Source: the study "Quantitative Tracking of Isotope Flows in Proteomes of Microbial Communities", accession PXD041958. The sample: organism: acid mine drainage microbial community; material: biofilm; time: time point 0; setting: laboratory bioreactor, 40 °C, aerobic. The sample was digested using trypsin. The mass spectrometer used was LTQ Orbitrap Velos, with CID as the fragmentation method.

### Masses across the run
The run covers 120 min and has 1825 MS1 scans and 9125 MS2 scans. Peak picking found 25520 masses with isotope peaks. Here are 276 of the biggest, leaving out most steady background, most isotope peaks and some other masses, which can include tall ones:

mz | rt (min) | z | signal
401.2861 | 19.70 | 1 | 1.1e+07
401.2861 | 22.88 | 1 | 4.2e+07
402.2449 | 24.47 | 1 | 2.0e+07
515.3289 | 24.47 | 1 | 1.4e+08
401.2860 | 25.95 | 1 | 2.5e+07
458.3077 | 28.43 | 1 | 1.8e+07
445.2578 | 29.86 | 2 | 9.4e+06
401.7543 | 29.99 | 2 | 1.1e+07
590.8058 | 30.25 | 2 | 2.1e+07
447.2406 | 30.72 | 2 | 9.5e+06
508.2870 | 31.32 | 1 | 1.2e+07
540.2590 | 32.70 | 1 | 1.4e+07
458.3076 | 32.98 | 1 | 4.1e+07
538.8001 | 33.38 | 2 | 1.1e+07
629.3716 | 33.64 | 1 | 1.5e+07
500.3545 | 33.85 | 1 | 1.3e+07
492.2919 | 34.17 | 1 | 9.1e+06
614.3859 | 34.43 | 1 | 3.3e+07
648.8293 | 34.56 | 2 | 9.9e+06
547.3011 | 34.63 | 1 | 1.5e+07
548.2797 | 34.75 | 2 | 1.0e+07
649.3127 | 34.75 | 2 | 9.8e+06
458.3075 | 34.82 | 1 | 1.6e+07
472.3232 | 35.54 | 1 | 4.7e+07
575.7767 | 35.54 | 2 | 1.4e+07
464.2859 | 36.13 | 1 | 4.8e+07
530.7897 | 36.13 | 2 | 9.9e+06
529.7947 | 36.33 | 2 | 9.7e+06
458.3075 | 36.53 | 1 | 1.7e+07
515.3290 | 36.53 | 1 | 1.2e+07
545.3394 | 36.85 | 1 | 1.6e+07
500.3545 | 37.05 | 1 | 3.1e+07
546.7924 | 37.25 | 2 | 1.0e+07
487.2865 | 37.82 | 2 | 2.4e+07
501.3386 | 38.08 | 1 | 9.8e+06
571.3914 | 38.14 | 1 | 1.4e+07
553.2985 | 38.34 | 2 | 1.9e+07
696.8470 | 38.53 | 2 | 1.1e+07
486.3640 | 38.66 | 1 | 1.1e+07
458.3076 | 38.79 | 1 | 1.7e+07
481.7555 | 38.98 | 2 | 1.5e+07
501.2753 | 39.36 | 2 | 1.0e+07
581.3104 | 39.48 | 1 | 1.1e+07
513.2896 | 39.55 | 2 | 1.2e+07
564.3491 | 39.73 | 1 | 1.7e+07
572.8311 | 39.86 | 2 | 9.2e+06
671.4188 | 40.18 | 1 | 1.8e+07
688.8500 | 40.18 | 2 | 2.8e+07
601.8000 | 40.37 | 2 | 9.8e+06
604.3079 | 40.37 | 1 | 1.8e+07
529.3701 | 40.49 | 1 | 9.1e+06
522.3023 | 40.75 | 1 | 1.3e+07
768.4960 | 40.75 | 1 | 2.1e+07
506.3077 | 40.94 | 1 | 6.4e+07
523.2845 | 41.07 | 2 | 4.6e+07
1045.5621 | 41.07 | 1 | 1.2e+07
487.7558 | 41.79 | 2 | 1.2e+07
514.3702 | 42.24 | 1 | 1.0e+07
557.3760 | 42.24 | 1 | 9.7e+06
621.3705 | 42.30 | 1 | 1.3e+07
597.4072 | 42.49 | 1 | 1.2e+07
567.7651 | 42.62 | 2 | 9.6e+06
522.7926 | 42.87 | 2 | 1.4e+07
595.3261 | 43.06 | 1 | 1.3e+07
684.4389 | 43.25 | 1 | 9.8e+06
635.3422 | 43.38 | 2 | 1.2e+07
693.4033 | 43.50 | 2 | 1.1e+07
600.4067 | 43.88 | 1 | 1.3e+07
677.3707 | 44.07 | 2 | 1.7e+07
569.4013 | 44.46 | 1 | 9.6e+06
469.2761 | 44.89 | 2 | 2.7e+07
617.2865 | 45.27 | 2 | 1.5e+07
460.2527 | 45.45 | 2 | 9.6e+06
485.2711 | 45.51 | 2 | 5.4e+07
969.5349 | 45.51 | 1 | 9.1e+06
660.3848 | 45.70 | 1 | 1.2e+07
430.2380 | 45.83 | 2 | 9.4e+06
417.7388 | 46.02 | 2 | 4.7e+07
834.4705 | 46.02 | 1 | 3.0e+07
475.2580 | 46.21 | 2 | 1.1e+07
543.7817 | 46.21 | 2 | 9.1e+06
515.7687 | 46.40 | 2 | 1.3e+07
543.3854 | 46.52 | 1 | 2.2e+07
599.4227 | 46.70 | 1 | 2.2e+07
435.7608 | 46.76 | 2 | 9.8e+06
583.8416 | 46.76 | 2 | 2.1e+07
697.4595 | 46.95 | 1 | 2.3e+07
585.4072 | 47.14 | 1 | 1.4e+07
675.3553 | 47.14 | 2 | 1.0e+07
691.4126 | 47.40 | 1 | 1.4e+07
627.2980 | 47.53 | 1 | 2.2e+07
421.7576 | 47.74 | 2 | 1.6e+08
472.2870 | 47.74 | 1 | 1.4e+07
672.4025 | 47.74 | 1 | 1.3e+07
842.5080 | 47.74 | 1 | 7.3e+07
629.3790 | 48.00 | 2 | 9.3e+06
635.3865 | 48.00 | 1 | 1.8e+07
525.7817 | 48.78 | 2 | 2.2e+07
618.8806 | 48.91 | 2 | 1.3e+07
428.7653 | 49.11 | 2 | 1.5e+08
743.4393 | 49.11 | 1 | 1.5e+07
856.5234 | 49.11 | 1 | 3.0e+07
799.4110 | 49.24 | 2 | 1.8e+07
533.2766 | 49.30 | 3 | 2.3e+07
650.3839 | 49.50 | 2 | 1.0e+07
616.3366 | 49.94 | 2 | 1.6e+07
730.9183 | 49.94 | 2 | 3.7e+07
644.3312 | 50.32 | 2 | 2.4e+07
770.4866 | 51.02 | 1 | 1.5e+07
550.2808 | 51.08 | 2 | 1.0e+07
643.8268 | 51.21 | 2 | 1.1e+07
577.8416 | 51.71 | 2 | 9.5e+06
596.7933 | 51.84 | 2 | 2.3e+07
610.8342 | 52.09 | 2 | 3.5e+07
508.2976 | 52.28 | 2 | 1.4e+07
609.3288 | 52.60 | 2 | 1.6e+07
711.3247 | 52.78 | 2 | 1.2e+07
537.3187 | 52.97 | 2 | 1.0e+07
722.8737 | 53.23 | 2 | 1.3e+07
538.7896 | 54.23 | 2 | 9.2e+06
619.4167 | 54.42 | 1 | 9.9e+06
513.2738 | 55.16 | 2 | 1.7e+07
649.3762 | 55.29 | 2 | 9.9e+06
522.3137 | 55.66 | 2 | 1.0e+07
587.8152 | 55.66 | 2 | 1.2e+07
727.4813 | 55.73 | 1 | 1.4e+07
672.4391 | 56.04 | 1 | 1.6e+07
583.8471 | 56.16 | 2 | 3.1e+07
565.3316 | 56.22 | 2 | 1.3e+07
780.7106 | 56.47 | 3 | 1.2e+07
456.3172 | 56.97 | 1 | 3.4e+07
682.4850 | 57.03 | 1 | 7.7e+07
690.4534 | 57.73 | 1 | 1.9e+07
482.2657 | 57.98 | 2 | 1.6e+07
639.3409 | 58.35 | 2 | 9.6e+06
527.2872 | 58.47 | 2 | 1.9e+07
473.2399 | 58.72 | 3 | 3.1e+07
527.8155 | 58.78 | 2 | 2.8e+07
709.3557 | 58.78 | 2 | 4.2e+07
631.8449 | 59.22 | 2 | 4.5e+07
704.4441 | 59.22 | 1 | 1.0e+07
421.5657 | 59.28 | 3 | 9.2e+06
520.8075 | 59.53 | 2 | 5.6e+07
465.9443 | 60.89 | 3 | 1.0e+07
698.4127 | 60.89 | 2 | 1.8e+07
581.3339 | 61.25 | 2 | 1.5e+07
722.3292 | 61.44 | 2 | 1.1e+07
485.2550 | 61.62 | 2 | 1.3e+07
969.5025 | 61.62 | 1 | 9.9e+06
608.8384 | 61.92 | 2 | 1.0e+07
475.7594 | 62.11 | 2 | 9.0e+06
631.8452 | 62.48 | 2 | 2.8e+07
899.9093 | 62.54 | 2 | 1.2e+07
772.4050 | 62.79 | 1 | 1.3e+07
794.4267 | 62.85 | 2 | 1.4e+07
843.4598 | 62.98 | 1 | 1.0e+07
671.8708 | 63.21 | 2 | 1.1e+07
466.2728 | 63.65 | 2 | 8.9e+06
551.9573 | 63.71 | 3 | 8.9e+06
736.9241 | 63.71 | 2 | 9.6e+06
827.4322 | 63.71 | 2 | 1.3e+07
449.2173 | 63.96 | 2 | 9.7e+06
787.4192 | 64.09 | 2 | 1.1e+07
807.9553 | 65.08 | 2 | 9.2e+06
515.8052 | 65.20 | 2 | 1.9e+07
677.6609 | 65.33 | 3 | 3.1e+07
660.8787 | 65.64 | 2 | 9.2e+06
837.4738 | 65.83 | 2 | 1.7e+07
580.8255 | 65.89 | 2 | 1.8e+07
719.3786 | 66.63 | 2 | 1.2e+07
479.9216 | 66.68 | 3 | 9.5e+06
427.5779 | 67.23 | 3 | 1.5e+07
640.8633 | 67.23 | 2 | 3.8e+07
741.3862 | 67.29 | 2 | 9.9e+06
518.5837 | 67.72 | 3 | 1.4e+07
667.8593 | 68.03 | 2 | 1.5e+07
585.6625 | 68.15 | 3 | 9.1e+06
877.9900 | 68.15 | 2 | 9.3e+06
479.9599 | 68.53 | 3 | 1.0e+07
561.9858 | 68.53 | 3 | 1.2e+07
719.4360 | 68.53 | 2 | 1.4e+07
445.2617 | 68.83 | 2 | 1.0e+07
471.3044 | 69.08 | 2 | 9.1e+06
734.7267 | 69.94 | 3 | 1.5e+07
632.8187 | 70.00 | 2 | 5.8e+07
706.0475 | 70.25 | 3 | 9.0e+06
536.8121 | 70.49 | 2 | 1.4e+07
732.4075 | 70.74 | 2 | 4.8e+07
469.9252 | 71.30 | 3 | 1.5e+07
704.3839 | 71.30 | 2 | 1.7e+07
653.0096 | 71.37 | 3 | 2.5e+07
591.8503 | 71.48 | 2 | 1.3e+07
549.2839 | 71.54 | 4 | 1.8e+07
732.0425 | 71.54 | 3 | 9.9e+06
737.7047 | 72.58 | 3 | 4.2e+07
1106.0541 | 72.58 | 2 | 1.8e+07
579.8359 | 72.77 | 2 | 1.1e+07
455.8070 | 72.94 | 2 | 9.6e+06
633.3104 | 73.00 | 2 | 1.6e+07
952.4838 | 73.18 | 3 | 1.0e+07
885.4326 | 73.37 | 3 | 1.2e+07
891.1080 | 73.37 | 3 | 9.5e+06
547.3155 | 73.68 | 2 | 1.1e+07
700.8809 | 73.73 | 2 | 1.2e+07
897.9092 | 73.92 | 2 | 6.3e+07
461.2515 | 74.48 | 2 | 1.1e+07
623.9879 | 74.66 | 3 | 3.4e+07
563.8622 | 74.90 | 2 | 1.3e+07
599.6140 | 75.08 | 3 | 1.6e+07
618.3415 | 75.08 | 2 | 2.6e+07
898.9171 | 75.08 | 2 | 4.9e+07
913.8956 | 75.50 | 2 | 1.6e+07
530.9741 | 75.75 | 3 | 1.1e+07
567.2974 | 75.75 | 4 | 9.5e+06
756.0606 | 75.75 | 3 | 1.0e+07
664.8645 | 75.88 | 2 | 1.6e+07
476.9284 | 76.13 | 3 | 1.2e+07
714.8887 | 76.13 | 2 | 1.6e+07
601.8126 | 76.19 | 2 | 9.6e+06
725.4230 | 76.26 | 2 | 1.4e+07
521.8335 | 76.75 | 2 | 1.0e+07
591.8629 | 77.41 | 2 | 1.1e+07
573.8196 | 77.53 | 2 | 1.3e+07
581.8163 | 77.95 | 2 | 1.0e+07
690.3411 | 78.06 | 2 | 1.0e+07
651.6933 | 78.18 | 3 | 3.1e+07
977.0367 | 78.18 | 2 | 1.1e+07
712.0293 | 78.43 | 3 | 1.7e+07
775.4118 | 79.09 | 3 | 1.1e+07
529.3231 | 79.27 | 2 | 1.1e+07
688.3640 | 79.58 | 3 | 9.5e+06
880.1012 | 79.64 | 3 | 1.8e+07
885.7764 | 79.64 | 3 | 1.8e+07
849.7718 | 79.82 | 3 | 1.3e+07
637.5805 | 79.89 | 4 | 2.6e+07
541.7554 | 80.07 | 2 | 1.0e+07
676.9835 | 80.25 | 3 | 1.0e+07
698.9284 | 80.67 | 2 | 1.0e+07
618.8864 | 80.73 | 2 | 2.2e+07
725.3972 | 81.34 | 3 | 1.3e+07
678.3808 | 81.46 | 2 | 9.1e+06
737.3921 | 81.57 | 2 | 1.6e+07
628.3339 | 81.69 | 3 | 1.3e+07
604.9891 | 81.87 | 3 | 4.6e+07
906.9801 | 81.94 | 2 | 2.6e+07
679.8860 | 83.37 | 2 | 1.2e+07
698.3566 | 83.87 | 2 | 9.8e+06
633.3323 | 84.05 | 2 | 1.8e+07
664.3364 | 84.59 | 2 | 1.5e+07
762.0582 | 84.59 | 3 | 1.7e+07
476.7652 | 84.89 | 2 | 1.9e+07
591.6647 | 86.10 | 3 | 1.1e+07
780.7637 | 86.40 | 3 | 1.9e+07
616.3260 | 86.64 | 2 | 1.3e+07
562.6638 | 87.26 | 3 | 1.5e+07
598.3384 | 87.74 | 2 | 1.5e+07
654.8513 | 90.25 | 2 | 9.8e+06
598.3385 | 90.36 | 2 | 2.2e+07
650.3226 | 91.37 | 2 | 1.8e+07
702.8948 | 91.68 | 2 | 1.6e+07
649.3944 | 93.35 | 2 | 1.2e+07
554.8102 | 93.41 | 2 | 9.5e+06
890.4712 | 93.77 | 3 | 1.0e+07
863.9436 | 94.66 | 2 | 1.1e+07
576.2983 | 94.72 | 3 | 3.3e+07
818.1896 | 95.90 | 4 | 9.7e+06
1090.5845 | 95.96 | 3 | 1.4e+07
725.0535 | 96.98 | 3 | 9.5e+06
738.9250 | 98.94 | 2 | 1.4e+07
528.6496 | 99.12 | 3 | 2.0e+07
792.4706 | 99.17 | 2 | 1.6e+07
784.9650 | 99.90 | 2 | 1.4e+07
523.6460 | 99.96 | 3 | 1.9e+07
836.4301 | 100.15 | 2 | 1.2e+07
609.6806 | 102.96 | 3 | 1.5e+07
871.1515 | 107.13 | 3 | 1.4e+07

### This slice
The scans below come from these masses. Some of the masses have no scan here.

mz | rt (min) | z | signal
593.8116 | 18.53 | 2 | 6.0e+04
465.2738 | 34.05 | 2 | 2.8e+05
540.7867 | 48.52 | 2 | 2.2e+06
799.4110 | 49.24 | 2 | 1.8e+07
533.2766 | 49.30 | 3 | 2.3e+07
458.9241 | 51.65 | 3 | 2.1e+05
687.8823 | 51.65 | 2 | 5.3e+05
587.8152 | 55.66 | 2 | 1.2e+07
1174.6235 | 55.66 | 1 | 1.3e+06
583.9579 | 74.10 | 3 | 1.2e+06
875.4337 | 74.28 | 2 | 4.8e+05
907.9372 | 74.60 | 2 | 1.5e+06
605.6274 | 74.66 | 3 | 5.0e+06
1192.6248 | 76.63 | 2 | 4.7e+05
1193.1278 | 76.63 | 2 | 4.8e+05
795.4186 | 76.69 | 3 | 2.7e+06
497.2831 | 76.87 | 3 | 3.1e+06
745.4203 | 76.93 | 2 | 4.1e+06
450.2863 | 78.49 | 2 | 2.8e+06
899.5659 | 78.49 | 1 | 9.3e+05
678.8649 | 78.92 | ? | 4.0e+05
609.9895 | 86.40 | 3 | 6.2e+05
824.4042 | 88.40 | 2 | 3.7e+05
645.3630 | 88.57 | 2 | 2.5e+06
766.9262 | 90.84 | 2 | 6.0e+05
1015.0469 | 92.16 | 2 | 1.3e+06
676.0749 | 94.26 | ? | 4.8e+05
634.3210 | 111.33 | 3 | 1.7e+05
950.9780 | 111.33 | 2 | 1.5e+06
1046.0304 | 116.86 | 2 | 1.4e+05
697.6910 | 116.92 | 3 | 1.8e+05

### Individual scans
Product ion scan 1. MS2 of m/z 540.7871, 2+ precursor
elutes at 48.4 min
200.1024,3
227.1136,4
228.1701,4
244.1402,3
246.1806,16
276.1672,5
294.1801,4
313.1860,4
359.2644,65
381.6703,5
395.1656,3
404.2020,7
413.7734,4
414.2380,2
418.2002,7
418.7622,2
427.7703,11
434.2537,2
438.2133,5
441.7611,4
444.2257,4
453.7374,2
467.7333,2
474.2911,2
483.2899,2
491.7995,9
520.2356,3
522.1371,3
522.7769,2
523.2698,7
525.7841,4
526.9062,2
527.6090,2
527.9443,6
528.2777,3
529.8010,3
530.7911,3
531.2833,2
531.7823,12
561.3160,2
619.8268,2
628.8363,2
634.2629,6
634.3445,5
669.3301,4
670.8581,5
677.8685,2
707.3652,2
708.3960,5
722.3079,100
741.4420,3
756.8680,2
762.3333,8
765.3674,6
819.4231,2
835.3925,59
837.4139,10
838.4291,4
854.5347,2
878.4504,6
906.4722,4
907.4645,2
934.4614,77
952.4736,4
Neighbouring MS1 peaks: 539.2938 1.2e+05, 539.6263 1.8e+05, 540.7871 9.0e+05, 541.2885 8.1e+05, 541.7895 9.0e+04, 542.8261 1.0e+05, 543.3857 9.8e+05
Ions assigned:
246.18 y2 +VK
359.26 y3 +I
474.29 y4 +D
708.40 y6 +FS
244.14 b2 +SR
722.31 b6
835.39 b7 +I
418.20 b7^2
934.46 b8 +V
467.73 b8^2
228.17 y2-H2O
819.42 y7-H2O
227.11 b2-NH3
906.47 a8
531.78 p-H2O^2
Sequence: SREFSDIVK, 0.99

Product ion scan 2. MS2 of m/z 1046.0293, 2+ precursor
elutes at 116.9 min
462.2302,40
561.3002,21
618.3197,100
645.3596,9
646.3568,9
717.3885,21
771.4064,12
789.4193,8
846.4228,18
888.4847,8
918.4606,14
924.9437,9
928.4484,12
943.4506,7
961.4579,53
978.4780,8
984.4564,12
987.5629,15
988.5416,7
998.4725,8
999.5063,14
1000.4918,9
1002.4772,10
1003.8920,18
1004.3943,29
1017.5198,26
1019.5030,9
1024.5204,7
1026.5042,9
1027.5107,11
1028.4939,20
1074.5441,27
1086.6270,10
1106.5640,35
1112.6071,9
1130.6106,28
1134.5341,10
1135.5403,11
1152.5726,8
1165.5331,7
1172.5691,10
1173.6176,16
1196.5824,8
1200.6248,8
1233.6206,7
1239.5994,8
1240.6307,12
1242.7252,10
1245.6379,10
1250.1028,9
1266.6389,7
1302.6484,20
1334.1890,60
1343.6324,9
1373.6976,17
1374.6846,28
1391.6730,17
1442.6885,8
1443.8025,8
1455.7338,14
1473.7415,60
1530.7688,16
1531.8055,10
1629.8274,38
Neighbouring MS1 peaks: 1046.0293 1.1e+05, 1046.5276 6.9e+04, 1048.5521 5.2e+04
Ions assigned:
462.23 y4
561.30 y5 +V
618.32 y6 +G
717.39 y7 +V
846.42 y8 +E
961.46 y9 +D
1074.54 y10 +L
1173.62 y11 +V
1302.65 y12 +E
1373.70 y13 +A
789.42 b8
918.46 b9 +E
1017.52 b10 +V
1130.61 b11 +L
1245.64 b12 +D
1374.68 b13 +E
1473.74 b14 +V
1530.77 b15 +G
1629.83 b16 +V
943.45 y9-H2O
771.41 b8-H2O
999.51 b10-H2O
1112.61 b11-H2O
1455.73 b14-H2O
Sequence: AGEFVTLAEVLDEVGVDATR, 0.99

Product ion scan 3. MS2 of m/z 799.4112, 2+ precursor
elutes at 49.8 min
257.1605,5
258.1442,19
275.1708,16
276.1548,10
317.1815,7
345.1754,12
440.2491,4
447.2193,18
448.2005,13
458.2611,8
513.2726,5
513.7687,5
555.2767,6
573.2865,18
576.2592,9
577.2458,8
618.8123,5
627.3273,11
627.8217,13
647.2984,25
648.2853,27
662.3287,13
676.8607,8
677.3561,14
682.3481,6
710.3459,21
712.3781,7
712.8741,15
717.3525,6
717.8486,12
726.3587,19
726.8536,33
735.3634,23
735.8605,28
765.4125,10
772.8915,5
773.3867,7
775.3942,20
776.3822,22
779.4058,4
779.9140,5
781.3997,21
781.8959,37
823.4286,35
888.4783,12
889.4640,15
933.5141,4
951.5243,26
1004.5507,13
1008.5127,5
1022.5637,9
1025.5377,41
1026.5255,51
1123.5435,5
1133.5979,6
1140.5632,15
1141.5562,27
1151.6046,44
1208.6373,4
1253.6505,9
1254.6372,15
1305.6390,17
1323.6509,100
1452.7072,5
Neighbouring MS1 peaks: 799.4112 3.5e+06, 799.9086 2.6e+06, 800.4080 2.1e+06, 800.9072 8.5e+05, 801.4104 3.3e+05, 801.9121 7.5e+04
Ions assigned:
275.17 y2 +QK
447.22 y4 +GD
576.26 y5 +E
647.30 y6 +A
775.39 y7 +K
888.48 y8 +L
1025.54 y9 +H
513.27 y9^2
1140.56 y10 +D
1253.65 y11 +L
627.33 y11^2
676.86 y12^2 +V
712.38 y13^2 +A
345.18 b4
458.26 b5 +L
573.29 b6 +D
710.35 b7 +H
823.43 b8 +L
951.52 b9 +K
1022.56 b10 +A
1151.60 b11 +E
1323.65 b13 +GD
662.33 b13^2
726.36 b14^2 +Q
257.16 y2-H2O
258.14 y2-NH3
1008.51 y9-NH3
1123.54 y10-NH3
618.81 y11-NH3^2
440.25 b5-H2O
555.28 b6-H2O
933.51 b9-H2O
1004.55 b10-H2O
1133.60 b11-H2O
1305.64 b13-H2O
717.35 b14-H2O^2
717.85 b14-NH3^2
317.18 a4
682.35 a7
726.85 b14^2+i
Sequence: SSAVLDHLKAEGDQK, 0.99

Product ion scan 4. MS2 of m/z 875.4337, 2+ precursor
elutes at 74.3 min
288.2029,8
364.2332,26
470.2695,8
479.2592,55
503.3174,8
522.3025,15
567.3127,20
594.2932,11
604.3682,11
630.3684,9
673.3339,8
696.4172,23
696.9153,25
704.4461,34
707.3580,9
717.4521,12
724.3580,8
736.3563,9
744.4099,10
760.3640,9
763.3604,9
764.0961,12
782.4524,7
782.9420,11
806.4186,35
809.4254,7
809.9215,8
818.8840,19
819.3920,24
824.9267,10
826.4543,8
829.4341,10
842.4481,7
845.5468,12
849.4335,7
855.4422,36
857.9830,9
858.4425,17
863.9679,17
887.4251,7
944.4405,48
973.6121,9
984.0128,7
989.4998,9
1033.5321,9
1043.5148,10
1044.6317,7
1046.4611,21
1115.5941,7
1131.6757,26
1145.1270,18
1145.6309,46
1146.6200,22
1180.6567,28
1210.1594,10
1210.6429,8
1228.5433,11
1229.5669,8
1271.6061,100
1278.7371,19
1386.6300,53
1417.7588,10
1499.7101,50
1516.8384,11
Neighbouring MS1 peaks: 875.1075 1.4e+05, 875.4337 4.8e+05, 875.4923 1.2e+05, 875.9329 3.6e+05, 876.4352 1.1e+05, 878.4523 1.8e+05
Ions assigned:
522.30 y4
724.36 y6 +SD
887.43 y7 +Y
944.44 y8 +G
1043.51 y9 +V
1271.61 y11 +PM
1386.63 y12 +D
1499.71 y13 +I
818.88 y14^2 +H
364.23 b3 +IHI
479.26 b4 +D
707.36 b6 +PM
806.42 b7 +V
1228.54 b11
819.39 y14^2+i
Sequence: IHIDPMVGYSDYIAR, 0.99

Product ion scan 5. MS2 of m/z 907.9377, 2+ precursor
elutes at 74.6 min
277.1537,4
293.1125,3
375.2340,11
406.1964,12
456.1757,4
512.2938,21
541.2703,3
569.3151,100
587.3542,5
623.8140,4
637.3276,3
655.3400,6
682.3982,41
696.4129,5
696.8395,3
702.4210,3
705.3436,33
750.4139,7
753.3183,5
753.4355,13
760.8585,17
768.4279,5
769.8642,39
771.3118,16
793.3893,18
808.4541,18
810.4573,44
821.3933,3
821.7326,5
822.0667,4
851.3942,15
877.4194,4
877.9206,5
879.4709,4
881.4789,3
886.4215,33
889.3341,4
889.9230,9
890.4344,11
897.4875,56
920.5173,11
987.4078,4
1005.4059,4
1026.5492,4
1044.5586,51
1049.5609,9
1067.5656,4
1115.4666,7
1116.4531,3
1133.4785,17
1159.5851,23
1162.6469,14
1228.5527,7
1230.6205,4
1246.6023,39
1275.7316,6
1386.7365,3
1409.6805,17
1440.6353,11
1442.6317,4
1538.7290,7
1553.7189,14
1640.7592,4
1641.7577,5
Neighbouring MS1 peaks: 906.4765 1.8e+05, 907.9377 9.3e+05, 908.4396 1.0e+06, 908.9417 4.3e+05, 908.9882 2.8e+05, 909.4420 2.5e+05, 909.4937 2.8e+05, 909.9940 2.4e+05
Ions assigned:
375.23 y3 +LSR
512.29 y4 +H
569.32 y5 +G
682.40 y6 +I
753.44 y7 +A
810.46 y8 +G
897.49 y9 +S
1044.56 y10 +F
1159.59 y11 +D
623.81 y12^2 +S
1409.68 y13 +Y
705.34 y13^2
1538.73 y14 +E
769.86 y14^2
851.39 y15^2 +Y
277.15 b2 +IY
406.20 b3 +E
771.31 b6 +YSD
1133.48 b10
1440.64 b13 +IGH
1553.72 b14 +L
1640.76 b15 +S
879.47 y9-H2O
1026.55 y10-H2O
760.86 y14-H2O^2
987.41 b8-H2O
1115.47 b10-H2O
1228.55 b11-H2O
293.11 int(YE)
456.18 int(YEY)
1641.76 b15+i
Sequence: IYEYSDFSGAIGHLSR, 0.99

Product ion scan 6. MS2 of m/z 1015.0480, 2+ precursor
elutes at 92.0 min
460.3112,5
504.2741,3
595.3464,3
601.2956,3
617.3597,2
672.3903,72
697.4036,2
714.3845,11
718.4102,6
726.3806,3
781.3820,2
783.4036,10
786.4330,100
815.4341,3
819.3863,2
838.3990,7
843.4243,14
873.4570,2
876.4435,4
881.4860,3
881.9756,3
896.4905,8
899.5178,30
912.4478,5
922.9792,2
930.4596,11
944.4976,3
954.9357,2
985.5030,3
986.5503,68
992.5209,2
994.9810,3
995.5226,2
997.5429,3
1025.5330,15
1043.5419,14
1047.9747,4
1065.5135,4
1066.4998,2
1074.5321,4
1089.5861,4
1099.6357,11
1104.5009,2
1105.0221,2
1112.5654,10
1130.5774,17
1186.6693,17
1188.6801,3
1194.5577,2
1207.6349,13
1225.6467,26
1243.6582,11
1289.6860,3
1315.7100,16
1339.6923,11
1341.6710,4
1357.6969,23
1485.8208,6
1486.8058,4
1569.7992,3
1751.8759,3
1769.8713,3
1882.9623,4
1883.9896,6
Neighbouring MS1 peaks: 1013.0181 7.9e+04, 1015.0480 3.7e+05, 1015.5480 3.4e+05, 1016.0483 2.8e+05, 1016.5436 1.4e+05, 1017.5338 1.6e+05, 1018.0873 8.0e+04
Ions assigned:
460.31 y4
672.39 y6 +PD
786.43 y7 +N
899.52 y8 +L
986.55 y9 +S
1099.64 y10 +I
1186.67 y11 +S
1315.71 y12 +E
1485.82 y14 +GI
873.46 y16^2 +EM
922.98 y17^2 +V
601.30 b6
714.38 b7 +I
843.42 b8 +E
930.46 b9 +S
1043.54 b10 +I
1130.58 b11 +S
1243.66 b12 +L
1357.70 b13 +N
1569.80 b15 +PD
1769.87 b17 +TV
1882.96 b18 +I
912.45 b9-H2O
1025.53 b10-H2O
1112.57 b11-H2O
1225.65 b12-H2O
1339.69 b13-H2O
1751.88 b17-H2O
815.43 a8
Sequence: ALVEMGIESISLNPDTVIK, 0.99

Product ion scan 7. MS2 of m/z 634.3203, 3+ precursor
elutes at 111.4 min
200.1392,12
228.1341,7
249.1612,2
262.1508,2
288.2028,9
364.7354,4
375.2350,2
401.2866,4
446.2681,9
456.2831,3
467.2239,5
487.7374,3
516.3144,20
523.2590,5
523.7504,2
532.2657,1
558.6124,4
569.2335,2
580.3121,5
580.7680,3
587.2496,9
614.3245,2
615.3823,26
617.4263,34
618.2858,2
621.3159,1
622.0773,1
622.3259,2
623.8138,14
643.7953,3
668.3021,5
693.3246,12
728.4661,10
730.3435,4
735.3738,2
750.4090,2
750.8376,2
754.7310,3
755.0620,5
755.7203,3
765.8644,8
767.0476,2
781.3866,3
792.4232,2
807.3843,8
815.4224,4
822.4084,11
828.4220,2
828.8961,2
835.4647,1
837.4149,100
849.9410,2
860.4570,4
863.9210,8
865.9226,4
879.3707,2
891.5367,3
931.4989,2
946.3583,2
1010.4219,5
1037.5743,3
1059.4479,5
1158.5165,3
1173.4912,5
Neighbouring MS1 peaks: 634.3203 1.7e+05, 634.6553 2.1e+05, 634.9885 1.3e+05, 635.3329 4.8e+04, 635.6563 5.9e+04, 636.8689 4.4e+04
Ions assigned:
288.20 y2 +IR
401.29 y3 +L
516.31 y4 +D
615.38 y5 +V
728.47 y6 +I
364.74 y6^2
891.54 y7 +Y
446.27 y7^2
837.41 y13^2
558.61 y13^3
228.13 b2 +NI
1010.42 b8
1173.49 b9 +Y
828.90 y13-NH3^2
618.29 b5-NH3
200.14 a2
Sequence: NIPFYDEMYIVDLIR, 0.99

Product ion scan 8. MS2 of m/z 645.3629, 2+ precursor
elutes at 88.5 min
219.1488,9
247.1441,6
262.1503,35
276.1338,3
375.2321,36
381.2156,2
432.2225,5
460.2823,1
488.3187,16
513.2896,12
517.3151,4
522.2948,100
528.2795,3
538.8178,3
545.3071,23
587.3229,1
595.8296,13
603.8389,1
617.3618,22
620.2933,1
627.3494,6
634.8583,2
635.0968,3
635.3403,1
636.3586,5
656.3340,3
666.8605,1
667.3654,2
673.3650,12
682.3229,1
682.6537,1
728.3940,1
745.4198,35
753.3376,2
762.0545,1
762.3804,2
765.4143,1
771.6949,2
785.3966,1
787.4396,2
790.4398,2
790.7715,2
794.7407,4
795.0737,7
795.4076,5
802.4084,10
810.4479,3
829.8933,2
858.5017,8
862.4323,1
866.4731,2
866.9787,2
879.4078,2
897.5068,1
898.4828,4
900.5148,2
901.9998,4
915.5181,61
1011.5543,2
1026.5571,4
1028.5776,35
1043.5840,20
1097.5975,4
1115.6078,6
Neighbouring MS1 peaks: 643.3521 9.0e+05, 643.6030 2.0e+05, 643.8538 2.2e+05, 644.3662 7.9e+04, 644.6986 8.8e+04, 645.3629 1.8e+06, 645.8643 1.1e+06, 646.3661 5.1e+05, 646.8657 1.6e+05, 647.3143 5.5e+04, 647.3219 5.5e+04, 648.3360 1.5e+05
Ions assigned:
262.15 y2 +SR
375.23 y3 +L
488.32 y4 +L
617.36 y5 +E
745.42 y6 +Q
858.50 y7 +L
915.52 y8 +G
1043.58 y9 +Q
522.29 y9^2
595.83 y10^2 +F
247.14 b2 +VF
432.22 b4 +QG
545.31 b5 +L
673.37 b6 +Q
802.41 b7 +E
1028.58 b9 +LL
1115.61 b10 +S
728.39 y6-NH3
897.51 y8-H2O
1026.56 y9-NH3
513.29 y9-H2O^2
528.28 b5-NH3
656.33 b6-NH3
1011.55 b9-NH3
1097.60 b10-H2O
219.15 a2
517.32 a5
636.36 p-H2O^2
276.13 int(FQ)
Sequence: VFQGLQELLSR, 0.99

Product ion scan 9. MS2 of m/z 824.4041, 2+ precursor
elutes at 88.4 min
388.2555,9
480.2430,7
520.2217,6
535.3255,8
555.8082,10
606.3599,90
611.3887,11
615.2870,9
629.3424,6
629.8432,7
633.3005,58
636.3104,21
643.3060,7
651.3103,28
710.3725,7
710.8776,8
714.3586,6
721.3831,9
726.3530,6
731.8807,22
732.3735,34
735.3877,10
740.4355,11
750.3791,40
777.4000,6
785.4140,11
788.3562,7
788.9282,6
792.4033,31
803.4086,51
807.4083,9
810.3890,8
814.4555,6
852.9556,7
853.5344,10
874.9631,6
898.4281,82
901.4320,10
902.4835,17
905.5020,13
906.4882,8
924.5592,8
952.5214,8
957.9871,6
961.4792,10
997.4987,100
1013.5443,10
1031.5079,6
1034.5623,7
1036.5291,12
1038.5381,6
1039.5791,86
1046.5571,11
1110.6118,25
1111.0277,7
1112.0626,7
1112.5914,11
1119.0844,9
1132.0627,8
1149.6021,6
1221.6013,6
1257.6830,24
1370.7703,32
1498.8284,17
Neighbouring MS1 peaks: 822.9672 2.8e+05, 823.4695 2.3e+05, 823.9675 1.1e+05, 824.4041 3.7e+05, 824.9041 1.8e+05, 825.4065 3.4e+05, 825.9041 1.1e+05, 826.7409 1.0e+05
Ions assigned:
480.24 y4
643.31 y5 +Y
898.43 y8 +APS
997.50 y9 +V
651.31 b5
750.38 b6 +V
520.22 b4-H2O
633.30 b5-H2O
732.37 b6-H2O
803.41 b7-H2O
Sequence: SWYTIVAPSYFGEK, 0.75

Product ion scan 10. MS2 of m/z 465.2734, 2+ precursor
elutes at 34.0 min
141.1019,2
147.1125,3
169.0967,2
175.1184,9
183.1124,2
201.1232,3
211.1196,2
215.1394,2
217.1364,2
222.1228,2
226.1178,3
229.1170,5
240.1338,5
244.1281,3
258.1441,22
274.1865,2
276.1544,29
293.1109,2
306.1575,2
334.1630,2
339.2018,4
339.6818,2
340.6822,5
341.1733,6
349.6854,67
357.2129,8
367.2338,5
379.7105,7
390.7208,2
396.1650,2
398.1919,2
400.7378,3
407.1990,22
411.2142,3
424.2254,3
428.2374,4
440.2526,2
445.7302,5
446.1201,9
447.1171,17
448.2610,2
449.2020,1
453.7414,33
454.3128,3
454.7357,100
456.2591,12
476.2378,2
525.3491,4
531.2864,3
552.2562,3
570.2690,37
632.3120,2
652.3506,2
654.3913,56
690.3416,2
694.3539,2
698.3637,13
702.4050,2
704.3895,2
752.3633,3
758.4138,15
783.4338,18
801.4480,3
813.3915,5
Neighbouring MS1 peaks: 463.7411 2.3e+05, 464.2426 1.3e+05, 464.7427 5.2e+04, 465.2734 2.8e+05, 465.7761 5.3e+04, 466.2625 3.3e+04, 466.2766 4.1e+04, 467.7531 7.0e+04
Ions assigned:
147.11 y1 +K
276.15 y2 +E
476.24 y4 +AE
702.41 y6 +IL
454.31 b4
525.35 b5 +A
654.39 b6 +E
783.43 b7 +E
258.14 y2-H2O
211.12 b2-NH3
Sequence: ARILAEEK, 0.65

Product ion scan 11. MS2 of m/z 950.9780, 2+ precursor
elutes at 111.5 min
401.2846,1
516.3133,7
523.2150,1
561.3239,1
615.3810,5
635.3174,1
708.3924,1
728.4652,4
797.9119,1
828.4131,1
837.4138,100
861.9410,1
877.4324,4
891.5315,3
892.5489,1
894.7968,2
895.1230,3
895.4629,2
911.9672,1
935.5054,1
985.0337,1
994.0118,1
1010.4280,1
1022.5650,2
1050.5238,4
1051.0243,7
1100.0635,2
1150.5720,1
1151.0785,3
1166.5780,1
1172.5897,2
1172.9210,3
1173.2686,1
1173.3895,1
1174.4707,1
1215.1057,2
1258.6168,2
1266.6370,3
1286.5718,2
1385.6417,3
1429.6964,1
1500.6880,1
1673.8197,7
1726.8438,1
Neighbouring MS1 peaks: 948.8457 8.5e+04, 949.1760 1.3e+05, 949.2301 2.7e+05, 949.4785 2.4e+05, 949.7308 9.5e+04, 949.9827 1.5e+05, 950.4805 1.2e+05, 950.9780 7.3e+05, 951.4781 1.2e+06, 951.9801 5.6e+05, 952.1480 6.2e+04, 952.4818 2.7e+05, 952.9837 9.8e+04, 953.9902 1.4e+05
The same neutral mass as scan 7, in a different charge state and at about the same time. Recurring here: that scan's b8, y3, y4, y5, y6, y7 and y13^2.
Ions assigned:
401.28 y3 +LIR
516.31 y4 +D
615.38 y5 +V
728.47 y6 +I
891.53 y7 +Y
1022.57 y8 +M
1266.64 y10 +DE
1429.70 y11 +Y
1673.82 y13 +PF
837.41 y13^2
635.32 b5
1010.43 b8 +DEM
1286.57 b10 +YI
1385.64 b11 +V
1726.84 b14 +DLI
828.41 y13-H2O^2
523.22 int(PFYD)
Sequence: NIPFYDEMYIVDLIR, 0.99

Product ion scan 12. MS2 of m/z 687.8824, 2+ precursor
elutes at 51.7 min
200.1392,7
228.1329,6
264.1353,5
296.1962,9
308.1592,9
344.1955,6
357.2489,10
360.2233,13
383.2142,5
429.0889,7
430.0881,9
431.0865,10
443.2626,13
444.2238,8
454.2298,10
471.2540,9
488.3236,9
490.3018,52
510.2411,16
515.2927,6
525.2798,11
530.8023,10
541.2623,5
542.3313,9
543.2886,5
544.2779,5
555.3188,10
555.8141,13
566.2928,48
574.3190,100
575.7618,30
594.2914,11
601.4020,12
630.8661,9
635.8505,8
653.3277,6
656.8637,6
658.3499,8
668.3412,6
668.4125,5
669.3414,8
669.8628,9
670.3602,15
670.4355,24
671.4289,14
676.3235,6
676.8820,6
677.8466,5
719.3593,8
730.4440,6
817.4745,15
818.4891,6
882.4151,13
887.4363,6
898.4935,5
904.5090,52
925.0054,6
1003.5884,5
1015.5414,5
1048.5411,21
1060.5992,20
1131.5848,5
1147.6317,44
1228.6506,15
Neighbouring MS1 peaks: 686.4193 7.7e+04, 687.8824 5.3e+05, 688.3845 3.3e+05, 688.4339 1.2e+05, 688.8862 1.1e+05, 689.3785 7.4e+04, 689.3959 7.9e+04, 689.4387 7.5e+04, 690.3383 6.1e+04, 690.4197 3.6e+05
Ions assigned:
360.22 y3 +NVK
488.32 y4 +K
601.40 y5 +L
730.44 y6 +E
817.47 y7 +S
904.51 y8 +S
1060.60 y10 +GV
530.80 y10^2
1147.63 y11 +S
574.32 y11^2
630.87 y12^2 +I
228.13 b2 +NI
471.25 b5 +SGV
887.44 b9
1015.54 b10 +K
1228.65 b12 +NV
454.23 b5-NH3
541.26 b6-NH3
200.14 a2
443.26 a5
Sequence: NISGVSSELKNVK, 0.99

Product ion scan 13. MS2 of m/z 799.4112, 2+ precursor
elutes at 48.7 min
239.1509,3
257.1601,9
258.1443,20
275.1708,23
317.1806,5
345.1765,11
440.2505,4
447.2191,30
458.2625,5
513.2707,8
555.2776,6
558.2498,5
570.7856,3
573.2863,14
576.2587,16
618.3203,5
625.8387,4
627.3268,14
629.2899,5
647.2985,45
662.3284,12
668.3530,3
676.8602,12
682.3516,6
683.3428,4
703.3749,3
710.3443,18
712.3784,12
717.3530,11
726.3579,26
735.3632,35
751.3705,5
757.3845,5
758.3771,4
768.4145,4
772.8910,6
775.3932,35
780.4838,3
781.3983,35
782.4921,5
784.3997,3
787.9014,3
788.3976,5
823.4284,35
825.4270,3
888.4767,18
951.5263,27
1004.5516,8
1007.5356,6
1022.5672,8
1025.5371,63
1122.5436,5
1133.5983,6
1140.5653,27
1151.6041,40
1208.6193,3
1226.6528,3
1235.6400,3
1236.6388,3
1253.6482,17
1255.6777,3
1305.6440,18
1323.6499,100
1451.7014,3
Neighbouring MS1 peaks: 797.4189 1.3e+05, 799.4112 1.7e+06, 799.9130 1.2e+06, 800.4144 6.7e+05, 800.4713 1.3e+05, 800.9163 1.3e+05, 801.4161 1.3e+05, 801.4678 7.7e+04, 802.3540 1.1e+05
Same precursor as scan 3. Recurring here: scan 3's y8, y9, y9^2, y10, y11, y11^2, y12^2 and y13^2.
Ions assigned:
275.17 y2 +QK
447.22 y4 +GD
576.26 y5 +E
647.30 y6 +A
775.39 y7 +K
888.48 y8 +L
1025.54 y9 +H
513.27 y9^2
1140.57 y10 +D
570.79 y10^2
1253.65 y11 +L
627.33 y11^2
676.86 y12^2 +V
712.38 y13^2 +A
345.18 b4
458.26 b5 +L
573.29 b6 +D
710.34 b7 +H
823.43 b8 +L
951.53 b9 +K
1022.57 b10 +A
1151.60 b11 +E
1208.62 b12 +G
1323.65 b13 +D
662.33 b13^2
1451.70 b14 +Q
726.36 b14^2
257.16 y2-H2O
258.14 y2-NH3
558.25 y5-H2O
629.29 y6-H2O
757.38 y7-H2O
1122.54 y10-H2O
1235.64 y11-H2O
618.32 y11-H2O^2
668.35 y12-NH3^2
703.37 y13-H2O^2
440.25 b5-H2O
555.28 b6-H2O
1004.55 b10-H2O
1133.60 b11-H2O
1305.64 b13-H2O
717.35 b14-H2O^2
317.18 a4
682.35 a7
1236.64 y11-H2O+i
Sequence: SSAVLDHLKAEGDQK, 0.99

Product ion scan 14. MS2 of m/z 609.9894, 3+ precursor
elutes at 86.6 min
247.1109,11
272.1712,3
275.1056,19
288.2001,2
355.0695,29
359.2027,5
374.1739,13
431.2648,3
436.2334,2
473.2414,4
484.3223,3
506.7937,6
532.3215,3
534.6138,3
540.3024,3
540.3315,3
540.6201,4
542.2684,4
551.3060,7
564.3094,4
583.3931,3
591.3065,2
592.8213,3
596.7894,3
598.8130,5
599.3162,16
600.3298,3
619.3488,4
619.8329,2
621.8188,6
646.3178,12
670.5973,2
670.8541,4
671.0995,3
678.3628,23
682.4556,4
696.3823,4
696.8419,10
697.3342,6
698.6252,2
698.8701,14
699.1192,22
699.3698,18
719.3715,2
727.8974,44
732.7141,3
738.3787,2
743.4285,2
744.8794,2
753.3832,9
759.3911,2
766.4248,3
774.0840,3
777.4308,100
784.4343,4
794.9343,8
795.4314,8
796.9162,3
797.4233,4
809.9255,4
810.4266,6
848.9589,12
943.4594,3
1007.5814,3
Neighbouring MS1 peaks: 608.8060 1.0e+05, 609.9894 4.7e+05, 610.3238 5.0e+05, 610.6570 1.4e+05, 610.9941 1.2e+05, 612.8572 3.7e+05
Ions assigned:
506.79 y8^2
564.31 y9^2 +N[Deamidated]
621.82 y10^2 +D
678.36 y11^2 +L
784.43 y13^2 +VI
848.96 y14^2 +E
473.24 b4
Sequence: MEVILDN[Deamidated]PYILIHEK, 0.50 / MEIVLDN[Deamidated]PYILIHEK, 0.15
The peaks leave doubt about the order of one residue pair.

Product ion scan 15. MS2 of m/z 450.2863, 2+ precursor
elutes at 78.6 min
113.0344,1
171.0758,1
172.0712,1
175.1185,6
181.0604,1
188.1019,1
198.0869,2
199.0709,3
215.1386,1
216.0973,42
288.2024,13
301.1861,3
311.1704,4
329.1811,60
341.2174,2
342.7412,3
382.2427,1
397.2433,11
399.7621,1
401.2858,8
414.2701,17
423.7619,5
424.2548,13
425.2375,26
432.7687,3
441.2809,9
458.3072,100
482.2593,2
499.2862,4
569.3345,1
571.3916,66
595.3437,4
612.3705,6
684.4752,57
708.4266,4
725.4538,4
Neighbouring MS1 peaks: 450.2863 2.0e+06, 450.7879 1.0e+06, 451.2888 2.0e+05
Ions assigned:
175.12 y1 +R
288.20 y2 +I
401.29 y3 +L
458.31 y4 +G
571.39 y5 +L
684.48 y6 +L
342.74 y6^2
399.76 y7^2 +N
216.10 b2 +TN
329.18 b3 +L
499.29 b5 +LG
612.37 b6 +L
725.45 b7 +I
198.09 b2-H2O
199.07 b2-NH3
311.17 b3-H2O
424.25 b4-H2O
425.24 b4-NH3
482.26 b5-NH3
595.34 b6-NH3
708.43 b7-NH3
188.10 a2
301.19 a3
441.28 p-H2O^2
341.22 int(NLL)
Sequence: TNLLGLIR, 0.99

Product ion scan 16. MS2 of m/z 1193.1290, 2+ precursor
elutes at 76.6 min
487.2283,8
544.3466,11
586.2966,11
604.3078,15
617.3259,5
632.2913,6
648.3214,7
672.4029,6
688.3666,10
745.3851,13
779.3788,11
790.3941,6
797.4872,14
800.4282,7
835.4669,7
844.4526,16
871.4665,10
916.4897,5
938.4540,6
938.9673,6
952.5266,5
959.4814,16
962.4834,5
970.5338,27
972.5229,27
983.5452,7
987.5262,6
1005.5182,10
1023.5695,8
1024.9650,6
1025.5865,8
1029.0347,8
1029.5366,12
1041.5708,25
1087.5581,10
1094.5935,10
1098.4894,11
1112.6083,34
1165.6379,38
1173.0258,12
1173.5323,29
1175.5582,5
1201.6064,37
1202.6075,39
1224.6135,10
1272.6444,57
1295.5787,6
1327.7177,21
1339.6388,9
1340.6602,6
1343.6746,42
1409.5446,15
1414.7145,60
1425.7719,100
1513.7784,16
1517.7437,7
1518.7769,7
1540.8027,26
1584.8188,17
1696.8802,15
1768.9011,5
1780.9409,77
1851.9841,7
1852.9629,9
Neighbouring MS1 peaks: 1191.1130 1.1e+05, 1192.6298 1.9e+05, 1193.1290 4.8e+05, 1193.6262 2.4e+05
Ions assigned:
648.32 y6
790.39 y8 +AA
962.48 y10 +TA
1201.61 y13 +PAA
1272.64 y14 +A
1343.67 y15 +A
1414.71 y16 +A
1513.78 y17 +V
1584.82 y18 +A
1780.94 y20 +PV
1851.98 y21 +A
604.31 b7
800.43 b9 +PV
871.47 b10 +A
970.53 b11 +V
1041.57 b12 +A
1112.61 b13 +A
586.30 b7-H2O
952.53 b11-H2O
1023.57 b12-H2O
1094.59 b13-H2O
1165.64 b14-H2O
1202.61 y13+i
Sequence: FGVSAAAPVAVAAAPAATAAAAATEEK as its M+1 isotope, 0.90

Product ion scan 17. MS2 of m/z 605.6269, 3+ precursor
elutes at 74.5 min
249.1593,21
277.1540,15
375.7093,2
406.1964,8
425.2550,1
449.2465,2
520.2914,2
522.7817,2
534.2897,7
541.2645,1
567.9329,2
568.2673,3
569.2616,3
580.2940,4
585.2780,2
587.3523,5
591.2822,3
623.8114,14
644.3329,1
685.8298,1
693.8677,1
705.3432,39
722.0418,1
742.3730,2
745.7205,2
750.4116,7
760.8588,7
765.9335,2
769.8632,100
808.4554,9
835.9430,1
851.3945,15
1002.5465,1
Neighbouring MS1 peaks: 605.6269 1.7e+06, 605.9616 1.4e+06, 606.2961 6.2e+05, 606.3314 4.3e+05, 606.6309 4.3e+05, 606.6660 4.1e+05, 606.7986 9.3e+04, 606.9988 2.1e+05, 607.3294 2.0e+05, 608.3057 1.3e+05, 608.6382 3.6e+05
The same neutral mass as scan 5, in a different charge state and at about the same time. Recurring here: scan 5's b2, b3, y12^2, y13^2, y14^2 and y15^2.
Ions assigned:
449.25 y9^2
522.78 y10^2 +F
580.29 y11^2 +D
623.81 y12^2 +S
705.34 y13^2 +Y
769.86 y14^2 +E
851.39 y15^2 +Y
567.93 y15^3
277.15 b2 +IY
406.20 b3 +E
569.26 b4 +Y
760.86 y14-H2O^2
249.16 a2
541.26 a4
568.27 y15^3+i
Sequence: IYEYSDFSGAIGHLSR, 0.90

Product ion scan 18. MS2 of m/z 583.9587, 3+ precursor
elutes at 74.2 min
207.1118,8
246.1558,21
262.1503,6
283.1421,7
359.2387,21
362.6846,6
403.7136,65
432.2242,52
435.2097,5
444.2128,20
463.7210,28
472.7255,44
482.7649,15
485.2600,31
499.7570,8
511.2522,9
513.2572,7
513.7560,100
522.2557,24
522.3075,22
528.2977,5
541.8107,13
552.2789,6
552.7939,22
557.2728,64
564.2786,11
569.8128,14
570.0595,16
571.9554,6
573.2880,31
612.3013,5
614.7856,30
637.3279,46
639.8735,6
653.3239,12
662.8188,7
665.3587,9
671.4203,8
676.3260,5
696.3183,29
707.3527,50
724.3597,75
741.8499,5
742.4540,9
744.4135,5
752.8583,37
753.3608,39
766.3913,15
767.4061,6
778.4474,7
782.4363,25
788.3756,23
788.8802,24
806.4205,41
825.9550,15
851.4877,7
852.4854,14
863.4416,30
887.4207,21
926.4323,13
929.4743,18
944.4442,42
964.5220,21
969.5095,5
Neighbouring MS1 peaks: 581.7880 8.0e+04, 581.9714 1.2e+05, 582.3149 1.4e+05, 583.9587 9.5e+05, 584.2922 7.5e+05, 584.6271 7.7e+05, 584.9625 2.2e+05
The same neutral mass as scan 4, at another charge and at about the same time. Shared peaks include that scan's b6, b7, y6, y7 and y8.
Ions assigned:
246.16 y2 +AR
359.24 y3 +I
637.33 y5 +DY
724.36 y6 +S
362.68 y6^2
887.42 y7 +Y
444.21 y7^2
944.44 y8 +G
472.73 y8^2
522.26 y9^2 +V
707.35 b6
806.42 b7 +V
403.71 b7^2
863.44 b8 +G
432.22 b8^2
513.76 b9^2 +Y
557.27 b10^2 +S
614.79 b11^2 +D
696.32 b12^2 +Y
752.86 b13^2 +I
788.38 b14^2 +A
435.21 y7-H2O^2
926.43 y8-H2O
463.72 y8-H2O^2
513.26 y9-H2O^2
741.85 y13-NH3^2
753.36 b13^2+i
788.88 b14^2+i
Sequence: IHIDPMVGYSDYIAR, 0.99

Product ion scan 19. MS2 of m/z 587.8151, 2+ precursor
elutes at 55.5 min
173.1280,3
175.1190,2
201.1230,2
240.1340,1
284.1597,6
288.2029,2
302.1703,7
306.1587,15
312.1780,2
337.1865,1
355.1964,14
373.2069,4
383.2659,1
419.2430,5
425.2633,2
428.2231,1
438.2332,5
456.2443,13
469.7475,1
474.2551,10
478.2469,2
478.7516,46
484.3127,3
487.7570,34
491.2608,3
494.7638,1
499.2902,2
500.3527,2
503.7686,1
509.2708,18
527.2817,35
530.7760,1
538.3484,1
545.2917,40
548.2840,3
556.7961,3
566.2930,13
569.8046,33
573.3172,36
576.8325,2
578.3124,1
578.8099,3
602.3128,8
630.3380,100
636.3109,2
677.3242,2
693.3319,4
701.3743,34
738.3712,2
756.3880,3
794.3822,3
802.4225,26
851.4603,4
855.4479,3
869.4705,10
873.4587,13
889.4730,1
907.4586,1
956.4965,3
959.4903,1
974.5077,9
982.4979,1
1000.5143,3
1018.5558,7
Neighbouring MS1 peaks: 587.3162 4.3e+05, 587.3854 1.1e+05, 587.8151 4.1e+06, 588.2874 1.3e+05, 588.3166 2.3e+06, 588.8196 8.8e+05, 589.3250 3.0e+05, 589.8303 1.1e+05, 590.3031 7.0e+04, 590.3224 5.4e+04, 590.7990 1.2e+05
Ions assigned:
175.12 y1 +R
306.16 y2 +M
419.24 y3 +L
573.32 y5 +PG
630.34 y6 +G
701.37 y7 +A
802.42 y8 +T
873.46 y9 +A
974.51 y10 +T
487.76 y10^2
201.12 b2 +SL
302.17 b3 +T
373.21 b4 +A
474.26 b5 +T
545.29 b6 +A
602.31 b7 +G
756.39 b9 +PG
869.47 b10 +L
1000.51 b11 +M
855.45 y9-H2O
956.50 y10-H2O
478.75 y10-H2O^2
284.16 b3-H2O
355.20 b4-H2O
456.24 b5-H2O
527.28 b6-H2O
738.37 b9-H2O
851.46 b10-H2O
982.50 b11-H2O
173.13 a2
578.81 p-H2O^2
Sequence: SLTATAGPGLMR, 0.99

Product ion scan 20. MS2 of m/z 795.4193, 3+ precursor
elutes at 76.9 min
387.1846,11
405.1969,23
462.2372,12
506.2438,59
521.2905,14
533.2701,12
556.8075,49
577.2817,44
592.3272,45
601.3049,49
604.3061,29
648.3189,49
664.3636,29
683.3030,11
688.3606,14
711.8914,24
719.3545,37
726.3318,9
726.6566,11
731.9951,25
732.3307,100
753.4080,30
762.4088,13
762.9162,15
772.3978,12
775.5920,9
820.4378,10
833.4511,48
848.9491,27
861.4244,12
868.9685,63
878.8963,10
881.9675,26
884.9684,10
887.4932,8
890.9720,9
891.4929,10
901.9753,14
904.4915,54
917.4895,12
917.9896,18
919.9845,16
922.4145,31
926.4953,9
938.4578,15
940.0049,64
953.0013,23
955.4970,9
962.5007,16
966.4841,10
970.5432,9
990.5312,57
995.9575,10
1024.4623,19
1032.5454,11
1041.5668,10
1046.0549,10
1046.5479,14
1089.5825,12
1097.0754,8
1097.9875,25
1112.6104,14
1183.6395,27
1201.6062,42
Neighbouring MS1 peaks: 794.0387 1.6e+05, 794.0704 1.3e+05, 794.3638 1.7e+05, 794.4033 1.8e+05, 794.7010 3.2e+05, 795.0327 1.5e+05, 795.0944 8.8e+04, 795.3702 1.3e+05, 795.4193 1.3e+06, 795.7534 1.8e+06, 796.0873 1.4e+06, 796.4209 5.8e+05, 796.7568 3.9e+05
Ions assigned:
405.20 y3 +EEK
506.24 y4 +T
577.28 y5 +A
648.32 y6 +A
719.35 y7 +A
861.42 y9 +AA
1201.61 y13
601.30 y13^2
890.97 y20^2
926.50 y21^2 +A
462.24 b5
533.27 b6 +A
604.31 b7 +A
970.54 b11
1041.57 b12 +A
1112.61 b13 +A
1183.64 b14 +A
387.18 y3-H2O
833.45 y19-H2O^2
881.97 y20-H2O^2
917.49 y21-H2O^2
917.99 y21-NH3^2
953.00 y22-H2O^2
Sequence: FGVSAAAPVAVAAAPAATAAAAATEEK, 0.99

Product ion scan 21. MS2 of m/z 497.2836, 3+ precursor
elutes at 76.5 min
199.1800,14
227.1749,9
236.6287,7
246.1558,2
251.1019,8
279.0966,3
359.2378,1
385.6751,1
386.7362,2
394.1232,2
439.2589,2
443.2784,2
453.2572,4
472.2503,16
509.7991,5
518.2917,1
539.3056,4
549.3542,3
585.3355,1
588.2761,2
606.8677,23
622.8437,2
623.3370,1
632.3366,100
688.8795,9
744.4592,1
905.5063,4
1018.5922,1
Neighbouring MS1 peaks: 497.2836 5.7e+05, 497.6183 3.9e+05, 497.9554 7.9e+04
Ions assigned:
246.16 y2 +AR
472.25 y4 +PE
236.63 y4^2
585.34 y5 +L
539.31 y9^2
632.34 y11^2 +GE
688.88 y12^2 +L
227.17 b2 +LL
905.51 b8
453.26 b8^2
1018.59 b9 +L
509.80 b9^2
622.84 b11^2 +PE
623.34 y11-H2O^2
199.18 a2
Sequence: LLGEIHELLPEAR, 0.99

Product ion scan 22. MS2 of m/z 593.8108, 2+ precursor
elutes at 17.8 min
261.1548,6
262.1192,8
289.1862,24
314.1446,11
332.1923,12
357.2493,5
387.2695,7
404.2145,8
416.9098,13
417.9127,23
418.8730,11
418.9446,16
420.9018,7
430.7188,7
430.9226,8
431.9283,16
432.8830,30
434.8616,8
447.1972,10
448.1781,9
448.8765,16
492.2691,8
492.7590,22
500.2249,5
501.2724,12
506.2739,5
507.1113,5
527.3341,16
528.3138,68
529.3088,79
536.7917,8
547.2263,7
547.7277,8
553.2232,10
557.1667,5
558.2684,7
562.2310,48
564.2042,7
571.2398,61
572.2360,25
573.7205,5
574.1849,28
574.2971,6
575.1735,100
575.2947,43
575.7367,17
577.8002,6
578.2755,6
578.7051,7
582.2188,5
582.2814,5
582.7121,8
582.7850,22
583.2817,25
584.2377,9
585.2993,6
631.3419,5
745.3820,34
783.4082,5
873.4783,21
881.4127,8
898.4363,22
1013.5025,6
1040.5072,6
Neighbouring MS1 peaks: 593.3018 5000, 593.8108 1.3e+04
Ions assigned:
289.19 y3 +AAK
404.21 y4 +D
631.34 y6 +NI
745.38 y7 +N
873.48 y8 +K
501.27 y9^2 +Q
536.79 y10^2 +A
314.14 b3 +NAQ
783.41 b7
898.44 b8 +D
1040.51 b10 +AA
492.27 y9-H2O^2
492.76 y9-NH3^2
881.41 b8-NH3
585.30 p-NH3^2
Sequence: NAQKNNIDAAK, 0.99

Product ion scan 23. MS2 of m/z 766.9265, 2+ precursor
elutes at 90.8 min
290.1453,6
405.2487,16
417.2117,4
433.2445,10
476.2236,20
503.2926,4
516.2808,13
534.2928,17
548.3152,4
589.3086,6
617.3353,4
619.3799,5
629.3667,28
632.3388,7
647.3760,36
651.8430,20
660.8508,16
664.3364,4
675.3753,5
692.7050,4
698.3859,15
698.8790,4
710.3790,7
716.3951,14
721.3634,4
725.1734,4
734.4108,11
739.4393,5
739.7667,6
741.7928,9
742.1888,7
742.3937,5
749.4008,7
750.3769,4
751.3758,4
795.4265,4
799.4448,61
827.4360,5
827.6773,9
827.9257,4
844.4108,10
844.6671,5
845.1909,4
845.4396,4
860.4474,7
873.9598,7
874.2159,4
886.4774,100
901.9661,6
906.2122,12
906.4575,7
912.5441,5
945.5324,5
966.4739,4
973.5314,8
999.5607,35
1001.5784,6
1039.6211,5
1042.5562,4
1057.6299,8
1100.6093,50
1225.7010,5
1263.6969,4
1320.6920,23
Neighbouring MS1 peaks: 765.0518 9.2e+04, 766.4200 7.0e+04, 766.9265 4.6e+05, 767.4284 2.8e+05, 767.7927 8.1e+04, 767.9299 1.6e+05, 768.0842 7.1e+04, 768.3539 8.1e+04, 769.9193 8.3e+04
Ions assigned:
290.15 y2 +DR
476.22 y3 +W
589.31 y4 +L
799.44 y6 +PL
886.48 y7 +S
999.56 y8 +I
1100.61 y9 +T
632.34 y10^2 +Y
1320.69 y11 +G
660.85 y11^2
710.38 y12^2 +V
433.24 b4
534.29 b5 +T
647.38 b6 +I
734.41 b7 +S
1057.63 b10 +PLL
651.84 y11-H2O^2
516.28 b5-H2O
629.37 b6-H2O
716.40 b7-H2O
1039.62 b10-H2O
1225.70 b11-H2O
405.25 a4
619.38 a6
Sequence: IVGYTISPLLWDR, 0.50 / LVGYTISPLLWDR, 0.50
These differ only by I and L, which have the same mass.

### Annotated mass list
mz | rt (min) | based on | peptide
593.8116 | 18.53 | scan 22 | NAQKNNIDAAK
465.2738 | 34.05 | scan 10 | ARILAEEK (uncertain)
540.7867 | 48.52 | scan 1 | SREFSDIVK
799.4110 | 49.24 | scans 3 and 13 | SSAVLDHLKAEGDQK
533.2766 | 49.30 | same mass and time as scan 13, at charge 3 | SSAVLDHLKAEGDQK
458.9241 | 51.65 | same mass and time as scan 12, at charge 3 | NISGVSSELKNVK
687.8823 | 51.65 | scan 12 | NISGVSSELKNVK
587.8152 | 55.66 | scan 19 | SLTATAGPGLMR
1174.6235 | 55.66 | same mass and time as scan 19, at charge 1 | SLTATAGPGLMR
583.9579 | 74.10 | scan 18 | IHIDPMVGYSDYIAR
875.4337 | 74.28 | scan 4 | IHIDPMVGYSDYIAR
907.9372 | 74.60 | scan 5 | IYEYSDFSGAIGHLSR
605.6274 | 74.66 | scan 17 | IYEYSDFSGAIGHLSR
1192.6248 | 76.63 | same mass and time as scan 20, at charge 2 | FGVSAAAPVAVAAAPAATAAAAATEEK
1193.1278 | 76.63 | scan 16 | FGVSAAAPVAVAAAPAATAAAAATEEK as its M+1 isotope
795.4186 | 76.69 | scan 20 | FGVSAAAPVAVAAAPAATAAAAATEEK
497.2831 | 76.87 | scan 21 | LLGEIHELLPEAR
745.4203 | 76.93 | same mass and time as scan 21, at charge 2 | LLGEIHELLPEAR
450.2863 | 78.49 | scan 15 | TNLLGLIR
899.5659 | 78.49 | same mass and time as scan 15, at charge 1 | TNLLGLIR
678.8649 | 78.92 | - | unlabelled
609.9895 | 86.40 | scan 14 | MEVILDN[Deamidated]PYILIHEK (only a guess)
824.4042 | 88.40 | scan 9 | SWYTIVAPSYFGEK (uncertain)
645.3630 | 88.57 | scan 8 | VFQGLQELLSR
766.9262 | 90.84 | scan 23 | IVGYTISPLLWDR (I or L uncertain)
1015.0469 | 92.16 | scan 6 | ALVEMGIESISLNPDTVIK
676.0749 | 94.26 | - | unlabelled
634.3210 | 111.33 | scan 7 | NIPFYDEMYIVDLIR
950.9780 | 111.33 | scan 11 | NIPFYDEMYIVDLIR
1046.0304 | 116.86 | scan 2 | AGEFVTLAEVLDEVGVDATR
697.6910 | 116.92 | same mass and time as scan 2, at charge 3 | AGEFVTLAEVLDEVGVDATR